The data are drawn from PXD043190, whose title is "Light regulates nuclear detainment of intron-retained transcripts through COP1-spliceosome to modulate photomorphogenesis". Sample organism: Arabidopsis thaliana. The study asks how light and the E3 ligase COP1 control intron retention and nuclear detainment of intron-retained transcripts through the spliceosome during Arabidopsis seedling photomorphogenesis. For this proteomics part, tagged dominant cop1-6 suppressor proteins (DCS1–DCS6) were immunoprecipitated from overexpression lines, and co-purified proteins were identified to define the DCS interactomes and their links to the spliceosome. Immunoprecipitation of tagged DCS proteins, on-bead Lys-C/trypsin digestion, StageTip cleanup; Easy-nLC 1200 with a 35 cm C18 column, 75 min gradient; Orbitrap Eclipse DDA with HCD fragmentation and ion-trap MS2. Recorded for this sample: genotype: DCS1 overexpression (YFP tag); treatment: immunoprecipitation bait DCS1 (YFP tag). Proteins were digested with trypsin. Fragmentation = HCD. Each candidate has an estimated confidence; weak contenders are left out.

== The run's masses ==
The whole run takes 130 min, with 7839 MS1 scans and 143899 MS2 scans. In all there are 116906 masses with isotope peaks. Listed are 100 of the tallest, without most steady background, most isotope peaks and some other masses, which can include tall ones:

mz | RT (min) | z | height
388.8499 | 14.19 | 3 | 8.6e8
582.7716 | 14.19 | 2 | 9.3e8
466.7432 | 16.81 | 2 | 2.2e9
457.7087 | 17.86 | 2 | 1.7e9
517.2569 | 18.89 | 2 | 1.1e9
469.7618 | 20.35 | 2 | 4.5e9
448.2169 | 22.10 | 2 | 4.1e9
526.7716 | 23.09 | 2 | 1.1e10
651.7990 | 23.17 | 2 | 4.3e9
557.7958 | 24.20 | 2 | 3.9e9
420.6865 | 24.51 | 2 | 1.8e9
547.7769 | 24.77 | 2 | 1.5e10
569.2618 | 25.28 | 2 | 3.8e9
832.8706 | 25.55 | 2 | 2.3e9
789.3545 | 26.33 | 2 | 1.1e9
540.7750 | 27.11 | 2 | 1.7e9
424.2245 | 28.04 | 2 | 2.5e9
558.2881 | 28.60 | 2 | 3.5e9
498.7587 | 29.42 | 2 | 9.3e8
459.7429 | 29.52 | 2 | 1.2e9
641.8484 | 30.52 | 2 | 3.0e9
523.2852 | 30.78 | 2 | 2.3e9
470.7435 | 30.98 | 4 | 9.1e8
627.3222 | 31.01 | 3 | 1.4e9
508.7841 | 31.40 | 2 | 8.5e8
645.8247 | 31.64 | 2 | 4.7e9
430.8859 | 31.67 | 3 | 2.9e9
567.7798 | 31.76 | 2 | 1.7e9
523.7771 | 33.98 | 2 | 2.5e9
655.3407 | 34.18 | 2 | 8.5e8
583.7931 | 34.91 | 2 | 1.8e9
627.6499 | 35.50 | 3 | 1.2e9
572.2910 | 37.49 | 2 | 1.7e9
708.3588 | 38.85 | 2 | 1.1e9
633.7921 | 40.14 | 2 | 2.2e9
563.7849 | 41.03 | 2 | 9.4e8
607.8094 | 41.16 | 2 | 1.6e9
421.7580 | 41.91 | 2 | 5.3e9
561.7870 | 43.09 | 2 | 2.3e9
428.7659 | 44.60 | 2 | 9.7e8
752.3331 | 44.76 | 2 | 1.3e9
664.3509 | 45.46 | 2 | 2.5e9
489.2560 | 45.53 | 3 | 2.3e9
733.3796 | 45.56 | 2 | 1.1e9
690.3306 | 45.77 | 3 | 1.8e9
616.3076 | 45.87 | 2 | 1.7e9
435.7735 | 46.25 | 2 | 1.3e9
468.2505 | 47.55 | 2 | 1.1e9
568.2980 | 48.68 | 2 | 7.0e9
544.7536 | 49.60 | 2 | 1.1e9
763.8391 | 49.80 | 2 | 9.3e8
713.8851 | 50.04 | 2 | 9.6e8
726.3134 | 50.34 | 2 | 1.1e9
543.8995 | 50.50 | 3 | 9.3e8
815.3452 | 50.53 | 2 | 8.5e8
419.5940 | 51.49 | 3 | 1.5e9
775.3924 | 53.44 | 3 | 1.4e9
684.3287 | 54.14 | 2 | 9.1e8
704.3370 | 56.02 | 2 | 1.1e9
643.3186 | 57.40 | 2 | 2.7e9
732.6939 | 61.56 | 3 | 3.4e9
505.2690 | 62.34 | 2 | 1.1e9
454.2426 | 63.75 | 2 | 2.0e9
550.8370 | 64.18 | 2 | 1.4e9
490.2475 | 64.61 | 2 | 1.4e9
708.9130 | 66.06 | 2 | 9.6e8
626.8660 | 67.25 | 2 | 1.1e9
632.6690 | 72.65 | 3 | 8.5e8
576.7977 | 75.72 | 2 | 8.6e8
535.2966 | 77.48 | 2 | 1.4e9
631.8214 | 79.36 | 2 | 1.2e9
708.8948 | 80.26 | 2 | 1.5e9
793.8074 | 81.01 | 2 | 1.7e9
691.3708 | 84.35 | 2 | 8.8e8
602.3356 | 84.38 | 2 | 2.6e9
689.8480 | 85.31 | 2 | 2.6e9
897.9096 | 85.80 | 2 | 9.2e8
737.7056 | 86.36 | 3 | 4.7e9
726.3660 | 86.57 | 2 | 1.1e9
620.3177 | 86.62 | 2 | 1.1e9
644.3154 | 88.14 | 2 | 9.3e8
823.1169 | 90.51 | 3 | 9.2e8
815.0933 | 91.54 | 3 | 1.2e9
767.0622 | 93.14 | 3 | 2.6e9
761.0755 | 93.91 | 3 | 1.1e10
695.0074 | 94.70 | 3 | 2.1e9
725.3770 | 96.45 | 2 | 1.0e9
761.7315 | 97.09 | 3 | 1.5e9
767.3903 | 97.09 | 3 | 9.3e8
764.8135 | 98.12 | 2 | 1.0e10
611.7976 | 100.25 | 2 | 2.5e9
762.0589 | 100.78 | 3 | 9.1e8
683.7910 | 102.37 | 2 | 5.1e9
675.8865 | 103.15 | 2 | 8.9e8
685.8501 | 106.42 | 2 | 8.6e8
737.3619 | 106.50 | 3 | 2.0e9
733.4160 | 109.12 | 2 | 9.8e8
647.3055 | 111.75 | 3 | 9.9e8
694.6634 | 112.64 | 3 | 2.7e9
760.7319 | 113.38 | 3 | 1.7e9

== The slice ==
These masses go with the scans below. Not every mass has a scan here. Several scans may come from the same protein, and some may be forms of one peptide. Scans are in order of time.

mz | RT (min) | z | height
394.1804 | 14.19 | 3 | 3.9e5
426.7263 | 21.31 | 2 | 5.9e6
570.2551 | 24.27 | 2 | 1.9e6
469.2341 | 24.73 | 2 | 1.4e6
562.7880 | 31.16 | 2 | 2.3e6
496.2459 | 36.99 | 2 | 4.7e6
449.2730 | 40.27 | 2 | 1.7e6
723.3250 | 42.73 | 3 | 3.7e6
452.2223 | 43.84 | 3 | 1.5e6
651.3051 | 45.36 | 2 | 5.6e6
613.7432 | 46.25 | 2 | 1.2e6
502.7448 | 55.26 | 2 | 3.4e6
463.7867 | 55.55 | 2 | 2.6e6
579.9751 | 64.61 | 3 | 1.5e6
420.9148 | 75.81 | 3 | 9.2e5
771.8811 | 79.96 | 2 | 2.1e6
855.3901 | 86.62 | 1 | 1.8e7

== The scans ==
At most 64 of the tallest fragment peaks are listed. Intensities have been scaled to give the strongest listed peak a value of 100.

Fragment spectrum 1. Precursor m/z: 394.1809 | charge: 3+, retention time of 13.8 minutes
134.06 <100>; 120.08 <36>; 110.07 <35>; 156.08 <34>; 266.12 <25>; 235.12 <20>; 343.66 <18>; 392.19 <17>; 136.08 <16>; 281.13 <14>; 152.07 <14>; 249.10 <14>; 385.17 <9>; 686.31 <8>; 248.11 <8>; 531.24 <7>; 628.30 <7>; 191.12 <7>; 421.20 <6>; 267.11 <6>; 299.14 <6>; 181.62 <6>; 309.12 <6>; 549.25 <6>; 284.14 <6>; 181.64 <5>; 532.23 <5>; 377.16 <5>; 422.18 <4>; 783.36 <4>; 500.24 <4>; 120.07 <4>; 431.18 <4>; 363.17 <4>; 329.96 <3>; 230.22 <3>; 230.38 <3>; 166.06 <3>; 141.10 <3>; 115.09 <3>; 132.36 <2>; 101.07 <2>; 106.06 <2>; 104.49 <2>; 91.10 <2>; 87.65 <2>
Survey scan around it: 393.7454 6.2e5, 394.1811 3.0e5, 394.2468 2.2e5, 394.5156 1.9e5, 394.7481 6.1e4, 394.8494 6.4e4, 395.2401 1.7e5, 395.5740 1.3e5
Call: unassigned

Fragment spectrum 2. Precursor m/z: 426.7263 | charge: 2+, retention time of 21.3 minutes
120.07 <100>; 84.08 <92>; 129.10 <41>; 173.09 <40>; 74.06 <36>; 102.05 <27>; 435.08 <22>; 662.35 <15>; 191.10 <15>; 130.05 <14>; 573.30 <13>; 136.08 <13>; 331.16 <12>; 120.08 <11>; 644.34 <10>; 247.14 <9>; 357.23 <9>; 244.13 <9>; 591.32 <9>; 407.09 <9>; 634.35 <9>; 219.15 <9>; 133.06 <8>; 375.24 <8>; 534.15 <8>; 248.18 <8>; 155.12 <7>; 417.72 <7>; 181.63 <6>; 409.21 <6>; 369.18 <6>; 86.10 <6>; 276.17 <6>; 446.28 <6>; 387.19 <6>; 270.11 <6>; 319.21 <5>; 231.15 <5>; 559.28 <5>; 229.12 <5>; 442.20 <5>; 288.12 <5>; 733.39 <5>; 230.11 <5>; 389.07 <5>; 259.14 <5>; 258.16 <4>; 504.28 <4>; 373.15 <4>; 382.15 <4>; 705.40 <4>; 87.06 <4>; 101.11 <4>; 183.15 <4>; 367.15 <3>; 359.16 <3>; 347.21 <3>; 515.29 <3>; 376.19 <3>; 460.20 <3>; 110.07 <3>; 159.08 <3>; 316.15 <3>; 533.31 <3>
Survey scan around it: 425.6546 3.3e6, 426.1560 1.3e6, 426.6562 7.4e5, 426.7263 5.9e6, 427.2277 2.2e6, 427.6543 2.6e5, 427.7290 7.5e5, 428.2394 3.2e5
Call: unknown

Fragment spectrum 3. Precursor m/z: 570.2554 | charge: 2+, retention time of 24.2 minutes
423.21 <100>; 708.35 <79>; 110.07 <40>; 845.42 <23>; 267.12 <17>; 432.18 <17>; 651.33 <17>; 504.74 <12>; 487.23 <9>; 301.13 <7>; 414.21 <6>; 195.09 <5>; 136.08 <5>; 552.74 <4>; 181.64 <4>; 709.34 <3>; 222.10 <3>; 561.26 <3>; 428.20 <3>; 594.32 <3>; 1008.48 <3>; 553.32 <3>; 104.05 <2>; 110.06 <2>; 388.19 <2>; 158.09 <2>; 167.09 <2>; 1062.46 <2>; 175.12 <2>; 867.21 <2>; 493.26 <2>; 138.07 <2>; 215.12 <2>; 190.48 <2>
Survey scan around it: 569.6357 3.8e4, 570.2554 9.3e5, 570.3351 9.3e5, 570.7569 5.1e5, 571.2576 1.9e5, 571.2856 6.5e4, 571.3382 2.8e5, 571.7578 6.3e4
Call: MYHGGTNFGR
Chance of being right: 0.99
Peak assignments: y1+ at 175.12 | y4+ at 493.26 | y6+ at 651.33 | y7+ at 708.35 | y8+ at 845.42 | y8++ at 423.21 | y9+ at 1008.48 | y9++ at 504.74 | b3+ at 432.18 | y1-NH3+ at 158.09 | y2-NH3+ at 215.12 | y8-H2O++ at 414.21 | a2+ at 267.12 | prec-H2O++ at 561.26 | int HG-CO at 167.09 | int HG at 195.09 | int YH at 301.13 | immonium M at 104.05 | immonium H at 110.07 | immonium Y at 136.08

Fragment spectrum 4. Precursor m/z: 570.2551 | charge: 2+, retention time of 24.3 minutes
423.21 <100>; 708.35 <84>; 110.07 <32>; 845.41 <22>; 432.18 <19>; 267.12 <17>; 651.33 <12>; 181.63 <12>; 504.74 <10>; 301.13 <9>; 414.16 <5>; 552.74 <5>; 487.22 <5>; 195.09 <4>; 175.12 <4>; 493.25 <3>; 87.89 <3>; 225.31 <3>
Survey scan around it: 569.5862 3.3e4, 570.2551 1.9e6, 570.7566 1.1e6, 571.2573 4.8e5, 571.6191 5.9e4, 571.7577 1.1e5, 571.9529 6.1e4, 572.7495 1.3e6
Same precursor as scan 3 and at about the same time. The peaks in common include scan 3's b3+, y1+, y6+, y7+, y8+, y8++ and y9++.
Call: MYHGGTNFGR
Chance of being right: 0.99
Peak assignments: y1+ at 175.12 | y6+ at 651.33 | y7+ at 708.35 | y8+ at 845.41 | y8++ at 423.21 | y9++ at 504.74 | b3+ at 432.18 | a2+ at 267.12 | int HG at 195.09 | int YH at 301.13 | immonium H at 110.07

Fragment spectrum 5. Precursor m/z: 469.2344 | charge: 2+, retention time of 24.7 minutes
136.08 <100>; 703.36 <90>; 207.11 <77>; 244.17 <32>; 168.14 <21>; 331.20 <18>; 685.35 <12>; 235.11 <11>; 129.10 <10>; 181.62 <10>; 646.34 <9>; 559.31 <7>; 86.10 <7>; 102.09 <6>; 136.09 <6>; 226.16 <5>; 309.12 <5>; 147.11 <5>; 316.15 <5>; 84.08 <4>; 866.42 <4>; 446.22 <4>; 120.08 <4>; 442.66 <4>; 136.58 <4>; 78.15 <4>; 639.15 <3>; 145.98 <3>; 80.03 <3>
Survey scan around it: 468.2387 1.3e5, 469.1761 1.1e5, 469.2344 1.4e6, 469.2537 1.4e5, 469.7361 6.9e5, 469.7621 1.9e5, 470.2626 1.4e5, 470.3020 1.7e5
Call: AYGSLDSPK
Chance of being right: 0.99
Peak assignments: y1+ at 147.11 | y2+ at 244.17 | y3+ at 331.20 | y4+ at 446.22 | y5+ at 559.31 | y6+ at 646.34 | y7+ at 703.36 | y8+ at 866.42 | b2+ at 235.11 | y1-H2O+ at 129.10 | y2-H2O+ at 226.16 | y7-H2O+ at 685.35 | a2+ at 207.11 | int SLD at 316.15 | immonium K-NH3 at 84.08 | immonium L/I at 86.10 | immonium Y at 136.08

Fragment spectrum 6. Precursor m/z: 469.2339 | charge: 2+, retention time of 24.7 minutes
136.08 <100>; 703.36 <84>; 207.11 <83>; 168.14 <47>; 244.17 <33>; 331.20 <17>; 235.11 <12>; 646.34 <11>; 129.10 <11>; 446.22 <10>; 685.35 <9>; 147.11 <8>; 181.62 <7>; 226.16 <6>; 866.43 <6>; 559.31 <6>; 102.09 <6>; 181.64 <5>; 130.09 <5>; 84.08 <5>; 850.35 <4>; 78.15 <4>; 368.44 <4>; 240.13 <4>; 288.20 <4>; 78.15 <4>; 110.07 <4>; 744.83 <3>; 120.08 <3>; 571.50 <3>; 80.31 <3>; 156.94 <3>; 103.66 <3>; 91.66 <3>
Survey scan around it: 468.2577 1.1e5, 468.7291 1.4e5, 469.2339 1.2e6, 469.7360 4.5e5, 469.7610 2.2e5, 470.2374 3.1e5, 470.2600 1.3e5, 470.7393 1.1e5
Same precursor as scan 5 and at about the same time. The peaks in common include scan 5's y1+, y2+, y3+, y4+, y5+, y6+, y7+ and y8+.
Call: AYGSLDSPK
Chance of being right: 0.99
Peak assignments: y1+ at 147.11 | y2+ at 244.17 | y3+ at 331.20 | y4+ at 446.22 | y5+ at 559.31 | y6+ at 646.34 | y7+ at 703.36 | y8+ at 866.43 | b2+ at 235.11 | y1-H2O+ at 129.10 | y1-NH3+ at 130.09 | y2-H2O+ at 226.16 | y7-H2O+ at 685.35 | a2+ at 207.11 | immonium K-NH3 at 84.08 | immonium Y at 136.08

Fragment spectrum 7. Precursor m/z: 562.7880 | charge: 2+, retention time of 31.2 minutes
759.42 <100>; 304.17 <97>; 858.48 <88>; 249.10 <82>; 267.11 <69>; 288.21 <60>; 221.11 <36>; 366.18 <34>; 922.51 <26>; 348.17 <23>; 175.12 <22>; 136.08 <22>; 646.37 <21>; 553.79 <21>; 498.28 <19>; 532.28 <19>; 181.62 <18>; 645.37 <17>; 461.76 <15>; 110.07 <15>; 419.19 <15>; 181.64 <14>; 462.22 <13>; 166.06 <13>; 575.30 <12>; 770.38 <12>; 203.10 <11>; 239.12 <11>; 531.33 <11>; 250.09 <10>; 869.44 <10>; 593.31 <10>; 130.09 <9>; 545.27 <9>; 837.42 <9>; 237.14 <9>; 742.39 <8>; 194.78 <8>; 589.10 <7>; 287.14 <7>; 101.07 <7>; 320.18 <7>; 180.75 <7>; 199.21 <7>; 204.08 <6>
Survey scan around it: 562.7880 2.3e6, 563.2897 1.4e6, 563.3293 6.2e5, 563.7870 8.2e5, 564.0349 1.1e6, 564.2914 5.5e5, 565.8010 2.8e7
Call: EHVNLIDER
Chance of being right: 0.99
Peak assignments: y1+ at 175.12 | y2+ at 304.17 | y3+ at 419.19 | y4+ at 532.28 | y5+ at 645.37 | y7+ at 858.48 | y8++ at 498.28 | b2+ at 267.11 | b3+ at 366.18 | b5+ at 593.31 | y2-NH3+ at 287.14 | b2-H2O+ at 249.10 | b3-H2O+ at 348.17 | b4-H2O+ at 462.22 | b5-H2O+ at 575.30 | a2+ at 239.12 | prec-H2O++ at 553.79 | int HV at 237.14 | immonium H at 110.07

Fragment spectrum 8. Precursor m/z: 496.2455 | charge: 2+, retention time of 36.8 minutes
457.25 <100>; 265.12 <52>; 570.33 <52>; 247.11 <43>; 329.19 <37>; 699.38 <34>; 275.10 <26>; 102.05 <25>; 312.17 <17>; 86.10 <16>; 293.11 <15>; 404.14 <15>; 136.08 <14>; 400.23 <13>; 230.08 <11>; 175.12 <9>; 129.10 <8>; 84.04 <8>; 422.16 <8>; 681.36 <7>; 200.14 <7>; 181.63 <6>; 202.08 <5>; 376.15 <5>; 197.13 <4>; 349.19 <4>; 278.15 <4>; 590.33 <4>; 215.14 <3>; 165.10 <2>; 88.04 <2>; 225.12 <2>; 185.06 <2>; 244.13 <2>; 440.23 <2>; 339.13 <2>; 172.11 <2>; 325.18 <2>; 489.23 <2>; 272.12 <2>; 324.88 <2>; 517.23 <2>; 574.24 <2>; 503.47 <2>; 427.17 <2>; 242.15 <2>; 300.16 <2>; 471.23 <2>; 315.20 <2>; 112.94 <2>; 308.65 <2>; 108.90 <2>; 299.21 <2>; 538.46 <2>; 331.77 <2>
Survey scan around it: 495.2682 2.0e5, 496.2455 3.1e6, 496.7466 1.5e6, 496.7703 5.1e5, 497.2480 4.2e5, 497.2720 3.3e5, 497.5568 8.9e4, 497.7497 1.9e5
Call: EYELGAPGR
Chance of being right: 0.99
Peak assignments: y1+ at 175.12 | y3+ at 329.19 | y4+ at 400.23 | y5+ at 457.25 | y6+ at 570.33 | y7+ at 699.38 | b2+ at 293.11 | b3+ at 422.16 | y3-NH3+ at 312.17 | y5-NH3+ at 440.23 | y7-H2O+ at 681.36 | b2-H2O+ at 275.10 | b3-H2O+ at 404.14 | b4-H2O+ at 517.23 | b5-H2O+ at 574.24 | a1+ at 102.05 | a2+ at 265.12 | int LGA at 242.15 | immonium E-H2O at 84.04 | immonium L/I at 86.10 | immonium Y at 136.08

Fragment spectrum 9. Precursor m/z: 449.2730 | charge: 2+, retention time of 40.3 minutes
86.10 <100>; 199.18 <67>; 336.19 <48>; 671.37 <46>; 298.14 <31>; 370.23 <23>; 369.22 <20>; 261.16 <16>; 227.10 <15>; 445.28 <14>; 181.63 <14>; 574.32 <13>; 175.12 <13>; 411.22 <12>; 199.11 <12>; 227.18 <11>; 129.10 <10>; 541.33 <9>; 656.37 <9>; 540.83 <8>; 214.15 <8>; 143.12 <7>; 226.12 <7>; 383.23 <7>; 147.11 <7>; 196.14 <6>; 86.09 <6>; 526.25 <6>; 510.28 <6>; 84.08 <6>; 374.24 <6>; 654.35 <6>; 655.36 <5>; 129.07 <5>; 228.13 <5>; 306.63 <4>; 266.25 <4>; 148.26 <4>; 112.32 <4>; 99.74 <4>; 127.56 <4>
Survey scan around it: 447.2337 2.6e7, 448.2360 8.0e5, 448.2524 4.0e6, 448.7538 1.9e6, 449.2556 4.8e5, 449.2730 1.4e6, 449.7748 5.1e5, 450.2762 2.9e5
Call: unknown

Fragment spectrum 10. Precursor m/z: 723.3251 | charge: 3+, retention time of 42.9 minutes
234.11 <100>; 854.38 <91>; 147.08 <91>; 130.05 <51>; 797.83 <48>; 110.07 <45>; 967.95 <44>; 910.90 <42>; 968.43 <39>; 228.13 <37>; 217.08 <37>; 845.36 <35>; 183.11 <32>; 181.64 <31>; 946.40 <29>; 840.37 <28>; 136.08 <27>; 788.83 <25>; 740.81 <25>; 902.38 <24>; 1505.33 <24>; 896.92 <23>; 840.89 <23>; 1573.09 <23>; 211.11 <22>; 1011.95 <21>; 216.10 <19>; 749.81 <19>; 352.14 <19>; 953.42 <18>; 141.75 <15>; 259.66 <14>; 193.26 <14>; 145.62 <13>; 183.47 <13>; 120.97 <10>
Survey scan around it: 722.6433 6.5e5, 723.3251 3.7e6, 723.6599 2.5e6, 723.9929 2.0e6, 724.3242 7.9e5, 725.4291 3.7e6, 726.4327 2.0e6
Call: unassigned

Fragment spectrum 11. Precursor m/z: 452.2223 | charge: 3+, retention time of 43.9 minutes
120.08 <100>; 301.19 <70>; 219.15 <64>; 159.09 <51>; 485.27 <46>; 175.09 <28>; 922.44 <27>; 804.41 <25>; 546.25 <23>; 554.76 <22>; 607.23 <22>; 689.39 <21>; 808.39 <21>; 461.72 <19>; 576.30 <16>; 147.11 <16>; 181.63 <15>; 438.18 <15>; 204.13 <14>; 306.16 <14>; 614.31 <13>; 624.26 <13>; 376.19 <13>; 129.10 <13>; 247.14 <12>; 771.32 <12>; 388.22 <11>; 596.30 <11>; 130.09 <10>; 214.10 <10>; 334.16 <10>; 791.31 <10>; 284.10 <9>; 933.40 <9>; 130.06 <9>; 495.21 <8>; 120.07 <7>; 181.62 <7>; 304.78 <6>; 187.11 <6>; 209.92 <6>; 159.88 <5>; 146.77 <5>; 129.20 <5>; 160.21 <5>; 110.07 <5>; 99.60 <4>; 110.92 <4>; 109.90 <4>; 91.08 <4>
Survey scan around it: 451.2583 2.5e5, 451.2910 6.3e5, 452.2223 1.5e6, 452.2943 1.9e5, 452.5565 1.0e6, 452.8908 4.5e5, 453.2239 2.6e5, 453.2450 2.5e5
Call: VFWNGHEPSPGK
Chance of being right: 0.99
Peak assignments: y1+ at 147.11 | y2+ at 204.13 | y3+ at 301.19 | y4+ at 388.22 | y5+ at 485.27 | y6+ at 614.31 | y7++ at 376.19 | y8+ at 808.39 | y9+ at 922.44 | y9++ at 461.72 | y10++ at 554.76 | b2+ at 247.14 | y1-H2O+ at 129.10 | y1-NH3+ at 130.09 | y2-NH3+ at 187.11 | y6-H2O+ at 596.30 | y10-NH3++ at 546.25 | a2+ at 219.15 | int FW-CO at 306.16 | int FW at 334.16 | int WNGH at 495.21 | immonium H at 110.07 | immonium F at 120.08 | immonium W at 159.09

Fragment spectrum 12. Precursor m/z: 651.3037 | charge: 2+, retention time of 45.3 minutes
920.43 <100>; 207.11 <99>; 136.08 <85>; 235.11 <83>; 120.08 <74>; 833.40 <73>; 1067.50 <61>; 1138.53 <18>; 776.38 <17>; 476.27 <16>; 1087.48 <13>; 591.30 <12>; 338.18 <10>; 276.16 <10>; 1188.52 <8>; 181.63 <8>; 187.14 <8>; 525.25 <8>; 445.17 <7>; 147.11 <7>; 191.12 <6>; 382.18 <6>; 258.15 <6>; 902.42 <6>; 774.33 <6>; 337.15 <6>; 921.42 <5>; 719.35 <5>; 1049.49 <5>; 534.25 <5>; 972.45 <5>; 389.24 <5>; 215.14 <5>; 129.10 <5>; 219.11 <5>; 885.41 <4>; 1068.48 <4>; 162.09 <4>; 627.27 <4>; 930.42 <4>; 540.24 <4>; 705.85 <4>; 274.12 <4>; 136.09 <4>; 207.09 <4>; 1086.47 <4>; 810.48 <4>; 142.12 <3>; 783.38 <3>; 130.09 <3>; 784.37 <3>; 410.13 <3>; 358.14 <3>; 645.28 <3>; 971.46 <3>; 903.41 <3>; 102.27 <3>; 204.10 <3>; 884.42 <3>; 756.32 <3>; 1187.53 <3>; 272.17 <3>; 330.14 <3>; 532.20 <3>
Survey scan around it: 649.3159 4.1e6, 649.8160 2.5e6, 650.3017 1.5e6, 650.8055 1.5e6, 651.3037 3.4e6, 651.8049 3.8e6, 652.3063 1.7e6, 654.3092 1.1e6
Call: YAFSGGQDSIEK
Chance of being right: 0.99
Peak assignments: y1+ at 147.11 | y2+ at 276.16 | y3+ at 389.24 | y4+ at 476.27 | y5+ at 591.30 | y6+ at 719.35 | y7+ at 776.38 | y8+ at 833.40 | y9+ at 920.43 | y10+ at 1067.50 | y10++ at 534.25 | y11+ at 1138.53 | b2+ at 235.11 | b3+ at 382.18 | y1-H2O+ at 129.10 | y1-NH3+ at 130.09 | y2-H2O+ at 258.15 | y9-H2O+ at 902.42 | y9-NH3+ at 903.41 | y10-H2O+ at 1049.49 | y10-H2O++ at 525.25 | a2+ at 207.11 | int AF-CO at 191.12 | int AF at 219.11 | int SGGQ at 330.14 | int GGQD at 358.14 | immonium F at 120.08 | immonium Y at 136.08

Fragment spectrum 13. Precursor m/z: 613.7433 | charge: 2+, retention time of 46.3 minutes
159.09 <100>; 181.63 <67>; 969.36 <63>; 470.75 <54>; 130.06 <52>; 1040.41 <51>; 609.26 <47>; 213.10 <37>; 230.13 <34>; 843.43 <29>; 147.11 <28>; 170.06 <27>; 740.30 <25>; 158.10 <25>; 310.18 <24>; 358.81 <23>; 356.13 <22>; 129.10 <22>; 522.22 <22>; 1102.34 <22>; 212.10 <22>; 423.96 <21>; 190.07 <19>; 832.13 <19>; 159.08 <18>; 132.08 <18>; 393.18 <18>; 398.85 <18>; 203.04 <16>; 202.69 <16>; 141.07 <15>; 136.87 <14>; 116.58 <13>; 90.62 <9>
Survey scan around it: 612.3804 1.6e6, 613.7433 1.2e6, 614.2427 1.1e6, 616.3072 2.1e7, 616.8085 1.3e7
Call: WADNMSEMDK
Chance of being right: 0.99
Peak assignments: y1+ at 147.11 | y3+ at 393.18 | y4+ at 522.22 | y5+ at 609.26 | y6+ at 740.30 | y8+ at 969.36 | y9+ at 1040.41 | y1-H2O+ at 129.10 | a2+ at 230.13 | immonium W at 159.09

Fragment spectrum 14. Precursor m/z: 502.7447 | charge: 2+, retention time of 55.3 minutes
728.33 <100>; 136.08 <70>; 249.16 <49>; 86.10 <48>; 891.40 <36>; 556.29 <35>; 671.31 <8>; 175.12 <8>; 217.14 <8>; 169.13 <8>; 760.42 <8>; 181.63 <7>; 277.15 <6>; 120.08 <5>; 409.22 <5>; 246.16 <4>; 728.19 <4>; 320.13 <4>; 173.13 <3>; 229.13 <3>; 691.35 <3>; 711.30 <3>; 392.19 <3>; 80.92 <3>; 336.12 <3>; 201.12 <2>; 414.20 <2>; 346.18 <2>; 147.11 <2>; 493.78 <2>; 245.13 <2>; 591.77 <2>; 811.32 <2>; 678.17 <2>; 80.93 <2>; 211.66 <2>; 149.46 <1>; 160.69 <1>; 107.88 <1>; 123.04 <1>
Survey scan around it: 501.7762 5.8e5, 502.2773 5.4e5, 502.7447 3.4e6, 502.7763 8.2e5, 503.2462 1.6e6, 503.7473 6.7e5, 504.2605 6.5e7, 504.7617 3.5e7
Call: LYGDFYAR
Chance of being right: 0.99
Peak assignments: y1+ at 175.12 | y2+ at 246.16 | y3+ at 409.22 | y4+ at 556.29 | y5+ at 671.31 | y6+ at 728.33 | y7+ at 891.40 | b2+ at 277.15 | y2-NH3+ at 229.13 | y3-NH3+ at 392.19 | y6-NH3+ at 711.30 | a2+ at 249.16 | int YGD at 336.12 | immonium L/I at 86.10 | immonium F at 120.08 | immonium Y at 136.08

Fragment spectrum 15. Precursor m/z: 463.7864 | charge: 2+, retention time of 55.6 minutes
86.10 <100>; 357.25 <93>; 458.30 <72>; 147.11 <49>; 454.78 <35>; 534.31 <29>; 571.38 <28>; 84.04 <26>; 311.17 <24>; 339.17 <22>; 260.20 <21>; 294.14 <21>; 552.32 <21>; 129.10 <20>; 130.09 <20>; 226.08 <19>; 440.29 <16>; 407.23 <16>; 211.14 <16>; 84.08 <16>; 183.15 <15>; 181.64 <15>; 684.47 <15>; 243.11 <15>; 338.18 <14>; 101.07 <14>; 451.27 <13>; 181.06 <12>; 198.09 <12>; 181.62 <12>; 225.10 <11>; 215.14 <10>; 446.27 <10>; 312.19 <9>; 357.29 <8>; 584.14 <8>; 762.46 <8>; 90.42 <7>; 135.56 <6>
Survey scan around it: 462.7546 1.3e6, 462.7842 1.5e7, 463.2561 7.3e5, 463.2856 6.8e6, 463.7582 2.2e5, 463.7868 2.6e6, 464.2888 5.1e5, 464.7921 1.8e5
Call: QNLLTPLK
Chance of being right: 0.99
Peak assignments: y1+ at 147.11 | y2+ at 260.20 | y3+ at 357.25 | y4+ at 458.30 | y5+ at 571.38 | y6+ at 684.47 | b2+ at 243.11 | y1-H2O+ at 129.10 | y1-NH3+ at 130.09 | y4-H2O+ at 440.29 | b2-H2O+ at 225.10 | b2-NH3+ at 226.08 | b3-H2O+ at 338.18 | b3-NH3+ at 339.17 | b4-H2O+ at 451.27 | b5-H2O+ at 552.32 | a1+ at 101.07 | prec-H2O++ at 454.78 | int PL-CO at 183.15 | int PL at 211.14 | int LT at 215.14 | int LTP at 312.19 | immonium Q-NH3 at 84.04 | immonium K-NH3 at 84.08 | immonium L/I at 86.10

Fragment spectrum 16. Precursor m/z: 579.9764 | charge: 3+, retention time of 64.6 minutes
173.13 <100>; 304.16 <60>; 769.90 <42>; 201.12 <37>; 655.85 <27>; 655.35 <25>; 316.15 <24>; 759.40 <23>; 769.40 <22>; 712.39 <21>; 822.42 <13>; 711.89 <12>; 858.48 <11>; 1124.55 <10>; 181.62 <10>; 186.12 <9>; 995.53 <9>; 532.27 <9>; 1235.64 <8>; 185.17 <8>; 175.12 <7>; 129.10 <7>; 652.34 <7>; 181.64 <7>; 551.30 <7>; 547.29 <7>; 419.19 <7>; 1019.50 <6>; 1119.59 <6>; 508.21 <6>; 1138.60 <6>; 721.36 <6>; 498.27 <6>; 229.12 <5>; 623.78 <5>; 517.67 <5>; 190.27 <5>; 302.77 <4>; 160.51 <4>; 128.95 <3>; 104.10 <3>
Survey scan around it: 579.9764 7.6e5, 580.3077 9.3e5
Compared with scan 7, the neutral mass is about 613.35 Da heavier. Recurring here: that scan's y1+, y2+, y3+, y4+ and y8++.
Call: SLDIGKEHVNLIDER
Chance of being right: 0.99
Peak assignments: y1+ at 175.12 | y2+ at 304.16 | y3+ at 419.19 | y4+ at 532.27 | y6+ at 759.40 | y8+ at 995.53 | y8++ at 498.27 | y11++ at 655.35 | y12++ at 711.89 | y13++ at 769.40 | b2+ at 201.12 | b3+ at 316.15 | b10++ at 547.29 | y10-NH3+ at 1235.64 | a2+ at 173.13 | int GK at 186.12 | int LD at 229.12 | y11++ M+1 at 655.85

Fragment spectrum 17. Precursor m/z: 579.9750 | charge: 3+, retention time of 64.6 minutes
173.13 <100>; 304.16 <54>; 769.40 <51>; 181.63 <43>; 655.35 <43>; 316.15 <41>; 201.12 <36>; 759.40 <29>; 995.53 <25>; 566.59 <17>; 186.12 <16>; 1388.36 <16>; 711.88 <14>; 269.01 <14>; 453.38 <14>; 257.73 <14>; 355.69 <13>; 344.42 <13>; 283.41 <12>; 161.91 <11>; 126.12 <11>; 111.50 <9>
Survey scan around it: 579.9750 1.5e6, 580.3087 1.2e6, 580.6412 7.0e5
Same precursor as scan 16 and at about the same time. Shared peaks include that scan's b2+, b3+, y2+, y6+, y8+, y11++ and y13++.
Call: SLDIGKEHVNLIDER
Chance of being right: 0.90
Peak assignments: y2+ at 304.16 | y6+ at 759.40 | y8+ at 995.53 | y11++ at 655.35 | y13++ at 769.40 | b2+ at 201.12 | b3+ at 316.15 | a2+ at 173.13 | int GK at 186.12

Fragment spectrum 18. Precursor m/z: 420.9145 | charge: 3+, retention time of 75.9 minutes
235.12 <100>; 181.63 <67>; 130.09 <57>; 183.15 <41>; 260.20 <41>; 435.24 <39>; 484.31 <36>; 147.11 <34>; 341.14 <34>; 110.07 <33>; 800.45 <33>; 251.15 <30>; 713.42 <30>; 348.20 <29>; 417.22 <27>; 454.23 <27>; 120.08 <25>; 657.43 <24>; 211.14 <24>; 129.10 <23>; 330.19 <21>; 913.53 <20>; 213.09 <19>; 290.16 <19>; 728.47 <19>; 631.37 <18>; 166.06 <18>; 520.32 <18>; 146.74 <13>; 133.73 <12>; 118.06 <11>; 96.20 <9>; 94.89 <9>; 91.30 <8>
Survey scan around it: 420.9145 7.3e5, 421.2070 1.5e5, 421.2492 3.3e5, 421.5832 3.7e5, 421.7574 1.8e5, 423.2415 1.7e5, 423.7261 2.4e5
Call: LPHLSPDQILK
Chance of being right: 0.99
Peak assignments: y1+ at 147.11 | y2+ at 260.20 | y6+ at 713.42 | y7+ at 800.45 | y8+ at 913.53 | b2+ at 211.14 | b3+ at 348.20 | y1-H2O+ at 129.10 | y1-NH3+ at 130.09 | y4-NH3+ at 484.31 | b3-H2O+ at 330.19 | a2+ at 183.15 | int PD at 213.09 | int PH at 235.12 | int HL at 251.15 | int PDQ at 341.14 | int PHLS at 435.24 | int PDQI at 454.23 | immonium H at 110.07

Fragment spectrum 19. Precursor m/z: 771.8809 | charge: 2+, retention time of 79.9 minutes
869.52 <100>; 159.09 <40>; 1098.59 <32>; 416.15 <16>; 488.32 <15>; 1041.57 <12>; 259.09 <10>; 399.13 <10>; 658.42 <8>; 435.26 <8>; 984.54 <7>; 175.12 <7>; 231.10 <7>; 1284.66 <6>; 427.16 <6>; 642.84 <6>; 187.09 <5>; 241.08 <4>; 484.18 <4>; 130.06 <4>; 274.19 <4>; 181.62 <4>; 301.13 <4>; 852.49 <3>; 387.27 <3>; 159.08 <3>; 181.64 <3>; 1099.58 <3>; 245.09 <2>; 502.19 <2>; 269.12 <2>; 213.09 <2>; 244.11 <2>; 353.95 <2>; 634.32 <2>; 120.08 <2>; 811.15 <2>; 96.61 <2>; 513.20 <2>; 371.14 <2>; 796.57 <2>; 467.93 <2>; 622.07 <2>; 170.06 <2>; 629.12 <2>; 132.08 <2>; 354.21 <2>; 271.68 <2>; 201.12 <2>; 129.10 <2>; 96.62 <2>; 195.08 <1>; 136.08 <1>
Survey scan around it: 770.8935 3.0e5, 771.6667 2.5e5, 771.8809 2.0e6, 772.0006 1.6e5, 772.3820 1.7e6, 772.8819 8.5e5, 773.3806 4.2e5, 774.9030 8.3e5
Call: EEWGGDPNGITLVR
Chance of being right: 0.99
Peak assignments: y1+ at 175.12 | y2+ at 274.19 | y3+ at 387.27 | y4+ at 488.32 | y6+ at 658.42 | y8+ at 869.52 | y8++ at 435.26 | y9+ at 984.54 | y10+ at 1041.57 | y11+ at 1098.59 | y12+ at 1284.66 | y12++ at 642.84 | b2+ at 259.09 | b4+ at 502.19 | y8-NH3+ at 852.49 | y12-NH3++ at 634.32 | b2-H2O+ at 241.08 | b3-H2O+ at 427.16 | b4-H2O+ at 484.18 | a2+ at 231.10 | int DP at 213.09 | int WG at 244.11 | int PNG at 269.12 | int WGG at 301.13 | int WGGD at 416.15 | immonium W at 159.09

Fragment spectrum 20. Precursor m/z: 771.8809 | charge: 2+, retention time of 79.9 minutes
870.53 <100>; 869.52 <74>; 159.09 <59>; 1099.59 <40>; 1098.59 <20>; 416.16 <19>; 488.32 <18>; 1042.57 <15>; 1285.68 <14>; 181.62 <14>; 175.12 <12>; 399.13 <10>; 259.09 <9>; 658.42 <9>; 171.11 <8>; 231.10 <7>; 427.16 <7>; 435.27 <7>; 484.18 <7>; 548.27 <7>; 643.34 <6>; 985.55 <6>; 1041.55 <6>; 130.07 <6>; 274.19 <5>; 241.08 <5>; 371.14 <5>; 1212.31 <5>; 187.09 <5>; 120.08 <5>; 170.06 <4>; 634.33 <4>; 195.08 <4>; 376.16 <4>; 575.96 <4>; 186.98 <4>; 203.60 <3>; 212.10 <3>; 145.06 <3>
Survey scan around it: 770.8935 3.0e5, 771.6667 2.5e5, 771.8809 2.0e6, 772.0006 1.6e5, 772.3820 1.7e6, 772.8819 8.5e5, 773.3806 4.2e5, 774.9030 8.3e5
The same precursor as scan 19 and at about the same time. Shared peaks include scan 19's b2+, y1+, y2+, y4+, y6+, y8+, y8++ and y11+.
Call: EEWGGDPNGITLVR
Chance of being right: 0.99
Peak assignments: y1+ at 175.12 | y2+ at 274.19 | y4+ at 488.32 | y6+ at 658.42 | y8+ at 869.52 | y8++ at 435.27 | y11+ at 1098.59 | b2+ at 259.09 | y12-NH3++ at 634.33 | b2-H2O+ at 241.08 | b3-H2O+ at 427.16 | b4-H2O+ at 484.18 | a2+ at 231.10 | int GI at 171.11 | int PN at 212.10 | int WGGD at 416.16 | immonium W at 159.09

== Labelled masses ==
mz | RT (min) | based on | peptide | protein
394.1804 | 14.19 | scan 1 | unlabelled | -
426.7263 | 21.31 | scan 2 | unlabelled | -
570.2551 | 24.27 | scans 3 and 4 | MYHGGTNFGR | BGAL1 (or a close relative)
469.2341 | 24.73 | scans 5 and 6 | AYGSLDSPK | BGAL1
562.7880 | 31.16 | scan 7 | EHVNLIDER | hypothetical protein (A0A5S9X0A3)
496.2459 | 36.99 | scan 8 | EYELGAPGR | BGAL1
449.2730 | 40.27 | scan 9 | unlabelled | -
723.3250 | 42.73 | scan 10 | unlabelled | -
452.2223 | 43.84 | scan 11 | VFWNGHEPSPGK | BGAL1 (or a close relative)
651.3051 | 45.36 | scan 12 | YAFSGGQDSIEK | At3g04600
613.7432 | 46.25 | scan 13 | WADNMSEMDK | CSN7
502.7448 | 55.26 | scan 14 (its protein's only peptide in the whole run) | LYGDFYAR | Protein-S-isoprenylcysteine O-methyltransferase (A0A654GCF4) (rests on one peptide)
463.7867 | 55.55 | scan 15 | QNLLTPLK | -
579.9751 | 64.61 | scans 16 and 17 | SLDIGKEHVNLIDER | hypothetical protein (A0A5S9X0A3)
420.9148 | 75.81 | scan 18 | LPHLSPDQILK | CSN7
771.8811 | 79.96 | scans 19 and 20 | EEWGGDPNGITLVR | BGAL1
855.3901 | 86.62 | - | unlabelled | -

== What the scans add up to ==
- Scans 3, 4, 5, 6, 8, 11, 19 and 20: 5 peptides of Beta-galactosidase 1 (BGAL1, Q9SCW1). These scans cover residues 84-95, 195-203, 299-308, 522-530 and 718-731 of its 847 residues. 2 of the peptides could also come from a close relative.
- Scans 7, 16 and 17: 2 peptides of hypothetical protein (AN1_LOCUS8576, A0A5S9X0A3). These scans cover residues 211-225 of its 333 residues.
- Scans 13 and 18: 2 peptides of COP9 signalosome complex subunit 7 (CSN7, Q94JU3). These scans cover residues 84-94 and 194-203 of its 260 residues.